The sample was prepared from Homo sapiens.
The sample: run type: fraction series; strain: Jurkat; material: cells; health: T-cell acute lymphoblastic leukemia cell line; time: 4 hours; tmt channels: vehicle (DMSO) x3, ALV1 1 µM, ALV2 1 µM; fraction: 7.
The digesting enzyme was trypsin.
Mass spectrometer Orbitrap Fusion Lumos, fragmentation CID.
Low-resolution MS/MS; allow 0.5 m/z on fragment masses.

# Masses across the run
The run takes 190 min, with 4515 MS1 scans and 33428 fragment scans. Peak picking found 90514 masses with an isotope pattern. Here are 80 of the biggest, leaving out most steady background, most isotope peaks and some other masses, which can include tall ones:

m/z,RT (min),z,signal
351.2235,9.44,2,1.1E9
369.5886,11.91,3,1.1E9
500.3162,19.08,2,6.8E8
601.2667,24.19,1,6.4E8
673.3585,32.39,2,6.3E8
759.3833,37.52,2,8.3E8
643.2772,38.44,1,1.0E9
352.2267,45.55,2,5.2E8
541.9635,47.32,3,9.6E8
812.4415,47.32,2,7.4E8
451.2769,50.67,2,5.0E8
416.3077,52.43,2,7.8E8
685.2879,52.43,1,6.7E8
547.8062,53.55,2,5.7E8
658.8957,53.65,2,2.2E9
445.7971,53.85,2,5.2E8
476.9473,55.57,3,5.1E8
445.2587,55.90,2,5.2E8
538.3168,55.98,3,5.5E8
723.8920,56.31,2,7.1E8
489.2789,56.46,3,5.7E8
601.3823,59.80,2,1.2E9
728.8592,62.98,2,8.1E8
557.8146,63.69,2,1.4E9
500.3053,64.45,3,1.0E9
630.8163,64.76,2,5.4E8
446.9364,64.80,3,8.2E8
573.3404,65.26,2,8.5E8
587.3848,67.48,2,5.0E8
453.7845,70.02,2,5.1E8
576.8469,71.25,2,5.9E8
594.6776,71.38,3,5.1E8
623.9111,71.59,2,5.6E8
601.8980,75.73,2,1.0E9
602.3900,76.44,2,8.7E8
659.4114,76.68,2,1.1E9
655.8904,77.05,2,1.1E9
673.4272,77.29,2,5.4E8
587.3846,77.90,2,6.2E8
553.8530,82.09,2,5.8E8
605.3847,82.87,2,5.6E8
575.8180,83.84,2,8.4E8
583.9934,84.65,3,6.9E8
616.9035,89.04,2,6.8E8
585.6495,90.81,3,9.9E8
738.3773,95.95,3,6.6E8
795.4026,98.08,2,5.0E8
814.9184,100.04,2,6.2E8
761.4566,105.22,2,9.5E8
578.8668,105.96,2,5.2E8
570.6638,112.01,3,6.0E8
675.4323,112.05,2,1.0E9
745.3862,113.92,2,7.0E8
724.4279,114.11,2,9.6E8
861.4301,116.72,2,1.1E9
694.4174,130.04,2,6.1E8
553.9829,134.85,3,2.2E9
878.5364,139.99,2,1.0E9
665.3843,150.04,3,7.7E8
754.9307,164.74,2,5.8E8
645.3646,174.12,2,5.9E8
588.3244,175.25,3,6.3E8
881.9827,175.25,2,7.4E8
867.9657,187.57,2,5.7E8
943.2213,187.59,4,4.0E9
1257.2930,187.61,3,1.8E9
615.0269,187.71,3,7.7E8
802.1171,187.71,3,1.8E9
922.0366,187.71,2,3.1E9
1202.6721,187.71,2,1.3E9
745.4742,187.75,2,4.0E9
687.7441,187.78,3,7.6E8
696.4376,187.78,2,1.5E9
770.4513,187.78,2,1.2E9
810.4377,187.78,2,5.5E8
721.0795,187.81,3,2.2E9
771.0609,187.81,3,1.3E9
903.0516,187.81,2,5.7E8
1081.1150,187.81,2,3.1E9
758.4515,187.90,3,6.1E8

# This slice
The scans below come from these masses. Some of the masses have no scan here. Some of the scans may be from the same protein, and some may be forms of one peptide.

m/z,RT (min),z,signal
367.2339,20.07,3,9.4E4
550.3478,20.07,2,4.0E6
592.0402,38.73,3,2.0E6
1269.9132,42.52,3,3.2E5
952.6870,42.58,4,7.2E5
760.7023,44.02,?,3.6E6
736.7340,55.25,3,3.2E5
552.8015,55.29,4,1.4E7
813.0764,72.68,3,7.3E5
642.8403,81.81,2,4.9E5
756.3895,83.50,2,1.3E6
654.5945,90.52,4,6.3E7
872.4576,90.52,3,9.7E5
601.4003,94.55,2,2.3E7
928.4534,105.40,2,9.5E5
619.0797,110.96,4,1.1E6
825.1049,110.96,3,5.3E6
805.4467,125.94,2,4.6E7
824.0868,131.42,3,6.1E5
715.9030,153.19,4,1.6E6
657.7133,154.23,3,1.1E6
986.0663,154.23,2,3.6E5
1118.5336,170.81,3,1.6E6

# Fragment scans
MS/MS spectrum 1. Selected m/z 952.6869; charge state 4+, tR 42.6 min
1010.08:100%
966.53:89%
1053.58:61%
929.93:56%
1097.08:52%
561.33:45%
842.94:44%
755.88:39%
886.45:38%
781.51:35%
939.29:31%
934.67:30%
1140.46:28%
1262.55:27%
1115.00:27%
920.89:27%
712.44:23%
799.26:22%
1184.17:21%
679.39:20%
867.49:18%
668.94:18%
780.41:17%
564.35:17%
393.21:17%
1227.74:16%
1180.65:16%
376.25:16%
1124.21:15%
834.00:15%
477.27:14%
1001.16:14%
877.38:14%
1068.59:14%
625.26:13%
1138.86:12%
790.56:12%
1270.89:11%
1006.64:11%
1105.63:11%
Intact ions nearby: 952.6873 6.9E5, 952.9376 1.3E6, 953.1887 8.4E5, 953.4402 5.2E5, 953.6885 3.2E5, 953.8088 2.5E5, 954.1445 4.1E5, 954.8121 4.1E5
Proposed sequence: [TMT6plex]-YPAPSSSSSSSSSSSSSSPSSVNYSESNSTDSTK[TMT6plex]
Posterior probability: 99%
Protein: Ran-binding protein 10 (RANBP10, Q6VN20)
What each peak is:
y1 376.25
y2 477.27
y3 564.35
y4 679.39
y5 780.41
y6 867.49
y8 1068.59
y12²⁺ 781.51
y16²⁺ 966.53
y17²⁺ 1010.08
y18²⁺ 1053.58
y19²⁺ 1097.08
y20²⁺ 1140.46
y21²⁺ 1184.17
y22²⁺ 1227.74
y23²⁺ 1270.89
b1 393.21
b3 561.33
b8 1006.64
b10 1180.65
b18²⁺ 939.29
b22²⁺ 1124.21
y17-H2O²⁺ 1001.16
b17-H2O²⁺ 886.45
b18-H2O²⁺ 929.93
b22-H2O²⁺ 1115.00

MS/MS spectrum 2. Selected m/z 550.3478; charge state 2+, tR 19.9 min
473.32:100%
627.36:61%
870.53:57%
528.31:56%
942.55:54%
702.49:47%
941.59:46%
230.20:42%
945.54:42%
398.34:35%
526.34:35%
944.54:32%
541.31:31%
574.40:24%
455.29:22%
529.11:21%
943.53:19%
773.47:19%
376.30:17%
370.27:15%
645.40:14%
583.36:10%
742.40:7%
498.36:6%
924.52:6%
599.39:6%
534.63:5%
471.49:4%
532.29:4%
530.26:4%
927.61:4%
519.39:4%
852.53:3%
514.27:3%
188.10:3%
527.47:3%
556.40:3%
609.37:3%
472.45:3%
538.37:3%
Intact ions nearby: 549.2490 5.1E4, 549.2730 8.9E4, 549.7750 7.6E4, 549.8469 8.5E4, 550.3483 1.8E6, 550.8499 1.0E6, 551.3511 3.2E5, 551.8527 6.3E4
Proposed sequence: [TMT6plex]-PAGATPK[TMT6plex]
Posterior probability: 99%
Protein: Histone H1.5 (H1-5, P16401)
What each peak is:
y1 376.30
y2 473.32
y3 574.40
y4 645.40
y5 702.49
y6 773.47
b2 398.34
b3 455.29
b4 526.34
b5 627.36
y3-H2O 556.40
b5-H2O 609.37
a2 370.27
a4 498.36
a5 599.39
parent-H2O²⁺ 541.31
b4+i 527.47

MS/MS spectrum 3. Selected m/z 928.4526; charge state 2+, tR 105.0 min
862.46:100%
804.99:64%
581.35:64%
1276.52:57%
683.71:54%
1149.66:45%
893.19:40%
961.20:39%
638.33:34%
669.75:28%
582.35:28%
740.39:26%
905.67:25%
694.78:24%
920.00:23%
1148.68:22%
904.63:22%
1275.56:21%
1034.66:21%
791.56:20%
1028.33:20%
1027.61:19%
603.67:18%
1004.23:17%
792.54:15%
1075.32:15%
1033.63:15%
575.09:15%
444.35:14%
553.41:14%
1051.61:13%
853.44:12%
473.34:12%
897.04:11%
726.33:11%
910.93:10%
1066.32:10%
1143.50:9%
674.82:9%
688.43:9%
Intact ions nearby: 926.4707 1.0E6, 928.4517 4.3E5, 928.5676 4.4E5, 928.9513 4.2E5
Proposed sequence: [TMT6plex]-TLHPLLEDGC[Carbamidomethyl]IEDD
Posterior probability: 99%
Protein: E3 ubiquitin-protein ligase RNF213 (RNF213, Q63HN8)
What each peak is:
y11 1275.56
b2 444.35
b3 581.35
b5 791.56
b6 904.63
b7 1033.63
b8 1148.68
b8²⁺ 575.09
b10²⁺ 683.71
a3 553.41
b3+i 582.35

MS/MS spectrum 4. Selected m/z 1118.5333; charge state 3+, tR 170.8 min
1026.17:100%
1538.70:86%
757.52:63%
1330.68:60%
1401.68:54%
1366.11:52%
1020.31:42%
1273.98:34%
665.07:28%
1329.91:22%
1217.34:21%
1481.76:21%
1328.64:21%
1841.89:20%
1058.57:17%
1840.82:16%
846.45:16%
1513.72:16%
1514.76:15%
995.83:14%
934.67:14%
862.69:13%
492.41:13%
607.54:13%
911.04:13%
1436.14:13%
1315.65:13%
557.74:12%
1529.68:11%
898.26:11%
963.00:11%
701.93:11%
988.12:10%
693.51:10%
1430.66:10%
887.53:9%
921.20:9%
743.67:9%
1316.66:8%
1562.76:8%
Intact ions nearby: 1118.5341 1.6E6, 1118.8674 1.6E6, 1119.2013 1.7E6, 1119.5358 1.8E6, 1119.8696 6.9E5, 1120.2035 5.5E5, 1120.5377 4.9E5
Proposed sequence: [TMT6plex]-EVLC[Carbamidomethyl]DHMVDGQPLAEDSGLHIIAAC[Carbamidomethyl]NPY
Posterior probability: 99%
Protein: E3 ubiquitin-protein ligase RNF213 (RNF213, Q63HN8)
What each peak is:
y9 1058.57
y12 1315.65
y13 1430.66
y17 1840.82
y17²⁺ 921.20
b5 846.45
b6²⁺ 492.41
b7²⁺ 557.74
b8²⁺ 607.54
b9 1328.64
b9²⁺ 665.07
b10²⁺ 693.51
b11 1513.72
b11²⁺ 757.52
b13²⁺ 862.69
b14²⁺ 898.26
b16²⁺ 1020.31
b20²⁺ 1217.34
b21²⁺ 1273.98
b23²⁺ 1366.11
b23³⁺ 911.04
b24²⁺ 1401.68
b24³⁺ 934.67
b25³⁺ 988.12
b26²⁺ 1538.70
b26³⁺ 1026.17
y12+i 1316.66
b11+i 1514.76
y17+i 1841.89

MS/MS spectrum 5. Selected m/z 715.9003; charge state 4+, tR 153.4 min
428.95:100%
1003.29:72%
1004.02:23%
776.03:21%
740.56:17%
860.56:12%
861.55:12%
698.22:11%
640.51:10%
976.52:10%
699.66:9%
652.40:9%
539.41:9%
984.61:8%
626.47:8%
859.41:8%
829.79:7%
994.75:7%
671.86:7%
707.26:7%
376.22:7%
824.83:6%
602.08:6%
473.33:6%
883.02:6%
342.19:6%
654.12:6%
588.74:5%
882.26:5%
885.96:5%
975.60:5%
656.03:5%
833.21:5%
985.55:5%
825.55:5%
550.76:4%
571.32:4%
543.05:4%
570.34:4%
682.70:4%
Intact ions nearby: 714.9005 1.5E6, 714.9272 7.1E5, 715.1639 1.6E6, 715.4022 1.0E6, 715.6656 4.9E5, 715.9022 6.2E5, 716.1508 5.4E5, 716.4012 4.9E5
Proposed sequence: [TMT6plex]-PLVLC[Carbamidomethyl]GDLNVAHEEIDLRNPK[TMT6plex]
Posterior probability: 99%
Protein: DNA repair nuclease/redox regulator APEX1 (APEX1, P27695)
What each peak is:
y1 376.22
y2 473.33
y5²⁺ 428.95
y7²⁺ 543.05
y9²⁺ 671.86
y10²⁺ 740.56
y11²⁺ 776.03
y12²⁺ 825.55
y14³⁺ 626.47
b3 539.41
b4 652.40
b7 984.61
b10²⁺ 656.03
b16²⁺ 1003.29
y3-NH3 570.34
b7+i 985.55

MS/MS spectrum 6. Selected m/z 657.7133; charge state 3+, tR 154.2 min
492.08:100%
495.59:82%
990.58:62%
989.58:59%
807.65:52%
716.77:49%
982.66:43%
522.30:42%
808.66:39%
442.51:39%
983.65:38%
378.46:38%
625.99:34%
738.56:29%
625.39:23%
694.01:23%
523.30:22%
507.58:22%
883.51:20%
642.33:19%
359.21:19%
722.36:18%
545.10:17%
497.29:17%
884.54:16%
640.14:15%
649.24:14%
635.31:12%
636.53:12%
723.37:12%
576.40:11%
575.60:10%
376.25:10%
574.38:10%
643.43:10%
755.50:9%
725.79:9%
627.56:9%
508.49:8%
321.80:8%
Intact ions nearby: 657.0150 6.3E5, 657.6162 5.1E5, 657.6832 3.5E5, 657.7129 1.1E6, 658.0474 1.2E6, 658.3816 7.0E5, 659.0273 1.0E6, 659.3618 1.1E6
Proposed sequence: [TMT6plex]-INQGLQVPAVSLYPSR
Posterior probability: 99%
Protein: Rap guanine nucleotide exchange factor 2 (RAPGEF2, Q9Y4G8)
What each peak is:
y3 359.21
y4 522.30
y5 635.31
y6 722.36
y9 989.58
y9²⁺ 495.59
y10²⁺ 545.10
y13²⁺ 694.01
b4 642.33
b4²⁺ 321.80
b5 755.50
b6 883.51
b7 982.66
b10²⁺ or b4-NH3 625.39
b4+i 643.43

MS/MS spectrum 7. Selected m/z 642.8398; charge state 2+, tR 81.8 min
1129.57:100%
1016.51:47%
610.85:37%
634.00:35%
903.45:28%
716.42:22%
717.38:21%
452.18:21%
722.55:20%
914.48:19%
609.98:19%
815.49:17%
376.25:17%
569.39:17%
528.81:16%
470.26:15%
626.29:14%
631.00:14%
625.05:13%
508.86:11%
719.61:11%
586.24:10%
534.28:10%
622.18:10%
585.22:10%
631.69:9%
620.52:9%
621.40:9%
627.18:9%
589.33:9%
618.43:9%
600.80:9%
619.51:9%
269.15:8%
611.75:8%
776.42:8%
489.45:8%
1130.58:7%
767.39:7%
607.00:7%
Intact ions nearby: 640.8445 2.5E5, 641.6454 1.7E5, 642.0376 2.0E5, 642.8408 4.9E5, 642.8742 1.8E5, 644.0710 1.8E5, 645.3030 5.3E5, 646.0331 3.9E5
Proposed sequence: [TMT6plex]-QC[Carbamidomethyl]AQWLIH
Posterior probability: 99%
Protein: Guanine nucleotide exchange factor VAV3 (VAV3, Q9UKW4)
What each peak is:
y2 269.15
y6 767.39
b3 589.33
b5 903.45
b6 1016.51
b7 1129.57
parent-H2O²⁺ 634.00
b7+i 1130.58

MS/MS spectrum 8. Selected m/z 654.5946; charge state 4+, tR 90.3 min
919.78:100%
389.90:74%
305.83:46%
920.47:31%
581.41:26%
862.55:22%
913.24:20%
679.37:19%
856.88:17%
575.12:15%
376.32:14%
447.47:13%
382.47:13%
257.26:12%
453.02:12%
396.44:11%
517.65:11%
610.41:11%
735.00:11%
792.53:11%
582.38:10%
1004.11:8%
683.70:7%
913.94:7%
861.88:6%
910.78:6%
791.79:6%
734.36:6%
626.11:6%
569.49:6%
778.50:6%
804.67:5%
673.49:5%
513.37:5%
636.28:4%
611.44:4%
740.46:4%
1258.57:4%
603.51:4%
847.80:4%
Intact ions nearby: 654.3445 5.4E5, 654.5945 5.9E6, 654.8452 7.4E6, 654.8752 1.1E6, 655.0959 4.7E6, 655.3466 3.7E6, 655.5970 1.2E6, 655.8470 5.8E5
Relative to scan 3, this peptide measures about 759.46 Da heavier. Shared peaks include that scan's b3, b8²⁺ and b10²⁺.
Proposed sequence: [TMT6plex]-TLHPLLEDGC[Carbamidomethyl]IEDDPAPHK[TMT6plex]
Posterior probability: 99%
Protein: E3 ubiquitin-protein ligase RNF213 (RNF213, Q63HN8)
What each peak is:
y1 376.32
y2 513.37
y2²⁺ 257.26
y3 610.41
y3²⁺ 305.83
y5 778.50
y5²⁺ 389.90
y6²⁺ 447.47
y8²⁺ 569.49
y9²⁺ 626.11
y11²⁺ 734.36
y13²⁺ 856.88
y14²⁺ 913.24
y16³⁺ 679.37
b3 581.41
b5²⁺ 396.44
b6²⁺ 453.02
b7²⁺ 517.65
b8²⁺ 575.12
b9²⁺ 603.51
b10²⁺ 683.70
b12²⁺ 804.67
b13²⁺ 861.88
b14²⁺ 919.78
b3+i 582.38
y3+i 611.44

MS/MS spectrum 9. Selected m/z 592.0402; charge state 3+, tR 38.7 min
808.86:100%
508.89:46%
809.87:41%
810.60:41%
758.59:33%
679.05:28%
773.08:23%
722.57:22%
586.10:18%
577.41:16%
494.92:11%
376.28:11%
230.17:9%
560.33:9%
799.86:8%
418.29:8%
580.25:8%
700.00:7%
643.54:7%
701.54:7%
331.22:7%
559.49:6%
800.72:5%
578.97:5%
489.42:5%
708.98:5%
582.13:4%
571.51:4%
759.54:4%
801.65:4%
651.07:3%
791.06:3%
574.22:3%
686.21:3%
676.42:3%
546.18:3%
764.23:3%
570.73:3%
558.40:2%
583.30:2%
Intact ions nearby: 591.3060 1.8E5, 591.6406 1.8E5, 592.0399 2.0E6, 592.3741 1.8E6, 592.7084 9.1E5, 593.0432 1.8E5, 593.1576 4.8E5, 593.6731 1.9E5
Proposed sequence: [TMT6plex]-TSPSGK[TMT6plex]PATLK[TMT6plex]
Posterior probability: 99%
Protein: DNA repair nuclease/redox regulator APEX1 (APEX1, P27695)
What each peak is:
y1 376.28
y2 489.42
y5 758.59
y6²⁺ 558.40
y9²⁺ 679.05
y10²⁺ 722.57
b1 331.22
b2 418.29
b6²⁺ 508.89
b10²⁺ 700.00
parent-H2O³⁺ 586.10
y5+i 759.54

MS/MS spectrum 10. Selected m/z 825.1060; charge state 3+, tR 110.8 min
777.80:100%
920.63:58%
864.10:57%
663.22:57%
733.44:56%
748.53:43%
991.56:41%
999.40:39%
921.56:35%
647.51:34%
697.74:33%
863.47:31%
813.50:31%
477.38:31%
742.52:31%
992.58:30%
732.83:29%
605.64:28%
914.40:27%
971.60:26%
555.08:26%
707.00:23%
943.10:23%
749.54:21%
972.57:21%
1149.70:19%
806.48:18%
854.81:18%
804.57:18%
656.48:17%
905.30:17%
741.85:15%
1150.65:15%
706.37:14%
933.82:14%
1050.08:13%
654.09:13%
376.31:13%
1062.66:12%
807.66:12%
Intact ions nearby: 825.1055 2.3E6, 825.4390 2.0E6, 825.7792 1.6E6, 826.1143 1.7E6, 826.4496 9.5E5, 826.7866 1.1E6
Proposed sequence: [TMT6plex]-DVVIWEHTDSAAGDTGITK[TMT6plex]
Posterior probability: 99%
Protein: Terminal uridylyltransferase 7 (TUT7, Q5VYS8)
What each peak is:
y1 376.31
y2 477.38
y4 647.51
y5 748.53
y7 920.63
y8 991.56
y9 1062.66
y10 1149.70
b4 656.48
b6 971.60
b7²⁺ 555.08
b8²⁺ 605.64
b9²⁺ 663.22
b10²⁺ 706.37
b11²⁺ 741.85
b12²⁺ 777.80
b15²⁺ 914.40
b17²⁺ 999.40
b9-H2O²⁺ 654.09
b11-H2O²⁺ 732.83
y6 or b14²⁺ 863.47
y5+i 749.54
y7+i 921.56
y8+i 992.58
y10+i 1150.65

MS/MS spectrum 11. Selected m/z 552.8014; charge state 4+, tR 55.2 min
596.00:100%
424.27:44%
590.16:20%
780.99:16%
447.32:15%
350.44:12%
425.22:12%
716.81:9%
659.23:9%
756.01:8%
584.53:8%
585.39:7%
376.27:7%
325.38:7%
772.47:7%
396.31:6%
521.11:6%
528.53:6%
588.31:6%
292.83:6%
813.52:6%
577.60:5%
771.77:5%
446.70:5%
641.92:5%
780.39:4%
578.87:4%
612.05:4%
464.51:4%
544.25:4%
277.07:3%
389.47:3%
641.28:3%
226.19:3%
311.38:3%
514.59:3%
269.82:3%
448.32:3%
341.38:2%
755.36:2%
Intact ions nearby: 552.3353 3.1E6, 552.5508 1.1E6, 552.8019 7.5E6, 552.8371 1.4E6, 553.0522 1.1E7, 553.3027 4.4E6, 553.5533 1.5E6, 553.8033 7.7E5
Proposed sequence: [TMT6plex]-GHPQQDYLIIDDHAK[TMT6plex]
Posterior probability: 99%
Protein: Terminal uridylyltransferase 7 (TUT7, Q5VYS8)
What each peak is:
y1 376.27
y2 447.32
y4²⁺ 350.44
y9²⁺ 659.23
y10²⁺ 716.81
y11²⁺ 780.39
y13³⁺ 596.00
b2 424.27
b6²⁺ 446.70
b11²⁺ 755.36
a2 396.31
b2+i 425.22
y2+i 448.32

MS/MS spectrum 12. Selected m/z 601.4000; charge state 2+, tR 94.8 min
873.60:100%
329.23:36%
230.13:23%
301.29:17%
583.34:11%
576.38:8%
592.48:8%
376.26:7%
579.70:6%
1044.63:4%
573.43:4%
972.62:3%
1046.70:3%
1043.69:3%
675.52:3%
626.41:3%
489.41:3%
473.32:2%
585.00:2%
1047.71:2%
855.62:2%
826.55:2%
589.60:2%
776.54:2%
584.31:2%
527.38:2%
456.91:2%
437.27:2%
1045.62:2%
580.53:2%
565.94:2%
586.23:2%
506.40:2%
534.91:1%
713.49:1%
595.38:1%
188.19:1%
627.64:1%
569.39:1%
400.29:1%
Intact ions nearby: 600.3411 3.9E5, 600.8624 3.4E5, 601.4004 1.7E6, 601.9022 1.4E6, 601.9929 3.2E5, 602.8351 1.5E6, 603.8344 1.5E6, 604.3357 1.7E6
Proposed sequence: [TMT6plex]-VPTVSLK[TMT6plex]
Posterior probability: 99%
Protein: TATA element modulatory factor (TMF1, P82094)
What each peak is:
y1 376.26
y2 489.41
y3 576.38
y4 675.52
y6 873.60
b1 329.23
b3 527.38
b4 626.41
b5 713.49
b6 826.55
y6-H2O 855.62
a1 301.29
parent-H2O²⁺ 592.48

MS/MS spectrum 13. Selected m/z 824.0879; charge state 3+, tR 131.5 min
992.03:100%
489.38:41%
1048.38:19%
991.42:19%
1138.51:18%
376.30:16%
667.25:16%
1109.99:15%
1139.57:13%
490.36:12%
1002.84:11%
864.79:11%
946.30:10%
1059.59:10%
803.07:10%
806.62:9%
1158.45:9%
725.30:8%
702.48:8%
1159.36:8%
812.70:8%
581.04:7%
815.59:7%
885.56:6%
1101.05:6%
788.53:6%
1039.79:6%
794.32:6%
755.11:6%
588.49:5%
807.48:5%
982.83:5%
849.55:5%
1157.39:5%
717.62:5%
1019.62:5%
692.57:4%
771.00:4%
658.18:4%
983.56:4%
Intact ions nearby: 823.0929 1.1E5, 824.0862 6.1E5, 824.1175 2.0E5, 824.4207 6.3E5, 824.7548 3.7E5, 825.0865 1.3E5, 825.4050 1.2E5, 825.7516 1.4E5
Proposed sequence: [TMT6plex]-PSYDTETDPSEGLM[Oxidation]NVLK[TMT6plex]
Posterior probability: 90%
Protein: Calcyclin-binding protein (CACYBP, Q9HB71)
What each peak is:
y1 376.30
y2 489.38
y3 588.49
y4 702.48
y5 849.55
y7 1019.62
y10²⁺ 667.25
b8 1138.51
b12²⁺ 755.11
b16²⁺ 991.42
b17²⁺ 1048.38
y2+i 490.36
b8+i 1139.57

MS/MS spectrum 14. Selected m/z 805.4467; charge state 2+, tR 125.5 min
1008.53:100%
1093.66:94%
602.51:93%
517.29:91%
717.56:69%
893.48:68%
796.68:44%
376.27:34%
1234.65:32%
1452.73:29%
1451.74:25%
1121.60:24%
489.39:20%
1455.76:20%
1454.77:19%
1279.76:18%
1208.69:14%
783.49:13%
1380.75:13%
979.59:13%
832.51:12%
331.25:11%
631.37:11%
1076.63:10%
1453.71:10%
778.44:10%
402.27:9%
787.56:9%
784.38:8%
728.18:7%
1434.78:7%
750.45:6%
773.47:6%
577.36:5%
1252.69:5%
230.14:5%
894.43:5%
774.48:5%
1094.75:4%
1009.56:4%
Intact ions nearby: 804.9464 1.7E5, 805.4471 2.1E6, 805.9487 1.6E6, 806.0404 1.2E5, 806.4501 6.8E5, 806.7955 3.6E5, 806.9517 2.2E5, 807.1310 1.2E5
Proposed sequence: [TMT6plex]-TADNFN[Deamidated]DILK[TMT6plex]
Posterior probability: 99%
Protein: E3 ubiquitin-protein ligase RNF213 (RNF213, Q63HN8)
What each peak is:
y1 376.27
y2 489.39
y3 602.51
y4 717.56
y5 832.51
y6 979.59
y7 1093.66
y8 1208.69
y9 1279.76
b1 331.25
b2 402.27
b3 517.29
b4 631.37
b5 778.44
b6 893.48
b7 1008.53
b8 1121.60
b9 1234.65
y7-NH3 1076.63
a5 750.45
parent-H2O²⁺ 796.68
b6+i 894.43
b7+i 1009.56
y7+i 1094.75

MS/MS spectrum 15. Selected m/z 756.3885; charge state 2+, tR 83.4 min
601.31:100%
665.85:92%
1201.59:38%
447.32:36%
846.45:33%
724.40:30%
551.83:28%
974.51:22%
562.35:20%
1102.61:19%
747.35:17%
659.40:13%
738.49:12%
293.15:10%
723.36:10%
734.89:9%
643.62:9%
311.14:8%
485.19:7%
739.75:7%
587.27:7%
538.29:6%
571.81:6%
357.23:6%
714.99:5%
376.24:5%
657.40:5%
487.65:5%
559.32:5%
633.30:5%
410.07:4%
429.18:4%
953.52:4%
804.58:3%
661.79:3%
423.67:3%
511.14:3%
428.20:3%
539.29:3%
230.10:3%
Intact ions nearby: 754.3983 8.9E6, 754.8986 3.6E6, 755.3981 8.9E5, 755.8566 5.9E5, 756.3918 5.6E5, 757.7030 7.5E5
Proposed sequence: [TMT6plex]-QFQNVQQVEY
Posterior probability: 99%
Protein: E3 ubiquitin-protein ligase RNF213 (RNF213, Q63HN8)
What each peak is:
y2 311.14
y3 410.07
y4 538.29
b3 633.30
b5 846.45
b6 974.51
b7 1102.61
b8 1201.59
y2-H2O 293.15
y4+i 539.29

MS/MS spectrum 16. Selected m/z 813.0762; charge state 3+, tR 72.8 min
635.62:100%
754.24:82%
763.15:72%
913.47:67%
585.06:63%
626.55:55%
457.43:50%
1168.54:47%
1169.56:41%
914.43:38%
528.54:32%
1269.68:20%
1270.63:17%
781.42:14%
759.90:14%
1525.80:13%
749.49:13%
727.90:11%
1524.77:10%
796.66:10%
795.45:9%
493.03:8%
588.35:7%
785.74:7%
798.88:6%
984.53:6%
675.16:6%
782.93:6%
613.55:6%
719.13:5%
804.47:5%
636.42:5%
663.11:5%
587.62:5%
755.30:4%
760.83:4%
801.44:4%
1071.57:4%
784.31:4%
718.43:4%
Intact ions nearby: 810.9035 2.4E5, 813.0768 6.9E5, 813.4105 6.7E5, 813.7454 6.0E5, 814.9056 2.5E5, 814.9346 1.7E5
Proposed sequence: [TMT6plex]-AHASPFSGALTPSAPPGPEM[Oxidation]NR
Posterior probability: 90%
Protein: Protein transport protein Sec16A (SEC16A, O15027)
What each peak is:
y8 913.47
y8²⁺ 457.43
y10 1071.57
y11 1168.54
b9²⁺ 528.54
b14 1524.77
b14²⁺ 763.15
b8²⁺ or y9²⁺ 493.03
y11²⁺ or b10²⁺ 585.06
b11-H2O²⁺ or y12-H2O²⁺ 626.55
b11²⁺ or y12²⁺ 635.62
b11 or y12 1269.68
y8+i 914.43
y11+i 1169.56

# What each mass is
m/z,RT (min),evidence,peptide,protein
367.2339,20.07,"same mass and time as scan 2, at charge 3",[TMT6plex]-PAGATPK[TMT6plex],H1-5
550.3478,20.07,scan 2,[TMT6plex]-PAGATPK[TMT6plex],H1-5
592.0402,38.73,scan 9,[TMT6plex]-TSPSGK[TMT6plex]PATLK[TMT6plex],APEX1
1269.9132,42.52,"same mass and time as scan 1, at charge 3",[TMT6plex]-YPAPSSSSSSSSSSSSSSPSSVNYSESNSTDSTK[TMT6plex],RANBP10
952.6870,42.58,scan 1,[TMT6plex]-YPAPSSSSSSSSSSSSSSPSSVNYSESNSTDSTK[TMT6plex],RANBP10
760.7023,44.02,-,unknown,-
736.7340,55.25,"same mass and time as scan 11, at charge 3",[TMT6plex]-GHPQQDYLIIDDHAK[TMT6plex],TUT7
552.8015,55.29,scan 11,[TMT6plex]-GHPQQDYLIIDDHAK[TMT6plex],TUT7
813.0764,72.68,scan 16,[TMT6plex]-AHASPFSGALTPSAPPGPEM[Oxidation]NR,SEC16A
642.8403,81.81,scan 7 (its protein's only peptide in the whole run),[TMT6plex]-QC[Carbamidomethyl]AQWLIH,VAV3 (rests on one peptide)
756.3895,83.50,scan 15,[TMT6plex]-QFQNVQQVEY,RNF213
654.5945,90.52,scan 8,[TMT6plex]-TLHPLLEDGC[Carbamidomethyl]IEDDPAPHK[TMT6plex],RNF213
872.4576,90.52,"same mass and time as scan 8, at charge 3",[TMT6plex]-TLHPLLEDGC[Carbamidomethyl]IEDDPAPHK[TMT6plex],RNF213
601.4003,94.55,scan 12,[TMT6plex]-VPTVSLK[TMT6plex],TMF1
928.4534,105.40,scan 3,[TMT6plex]-TLHPLLEDGC[Carbamidomethyl]IEDD,RNF213
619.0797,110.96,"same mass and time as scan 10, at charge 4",[TMT6plex]-DVVIWEHTDSAAGDTGITK[TMT6plex],TUT7
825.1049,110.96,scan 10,[TMT6plex]-DVVIWEHTDSAAGDTGITK[TMT6plex],TUT7
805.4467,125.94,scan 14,[TMT6plex]-TADNFN[Deamidated]DILK[TMT6plex],RNF213
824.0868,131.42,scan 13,[TMT6plex]-PSYDTETDPSEGLM[Oxidation]NVLK[TMT6plex],CACYBP
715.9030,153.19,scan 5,[TMT6plex]-PLVLC[Carbamidomethyl]GDLNVAHEEIDLRNPK[TMT6plex],APEX1
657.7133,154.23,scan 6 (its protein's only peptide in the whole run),[TMT6plex]-INQGLQVPAVSLYPSR,RAPGEF2 (rests on one peptide)
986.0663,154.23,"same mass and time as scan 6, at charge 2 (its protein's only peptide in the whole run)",[TMT6plex]-INQGLQVPAVSLYPSR,RAPGEF2 (rests on one peptide)
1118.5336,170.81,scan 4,[TMT6plex]-EVLC[Carbamidomethyl]DHMVDGQPLAEDSGLHIIAAC[Carbamidomethyl]NPY,RNF213

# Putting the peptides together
- Scans 3, 4, 8, 14 and 15: 5 peptides of E3 ubiquitin-protein ligase RNF213 (RNF213, Q63HN8). These scans cover residues 1040-1049, 2500-2527, 2859-2877 and 4797-4806 of its 5207 residues.
- Scans 5 and 9: 2 peptides of DNA repair nuclease/redox regulator APEX1 (APEX1, P27695). These scans cover residues 53-63 and 204-224 of its 318 residues.
- Scans 10 and 11: 2 peptides of Terminal uridylyltransferase 7 (TUT7, Q5VYS8). These scans cover residues 27-41 and 505-523 of its 1495 residues.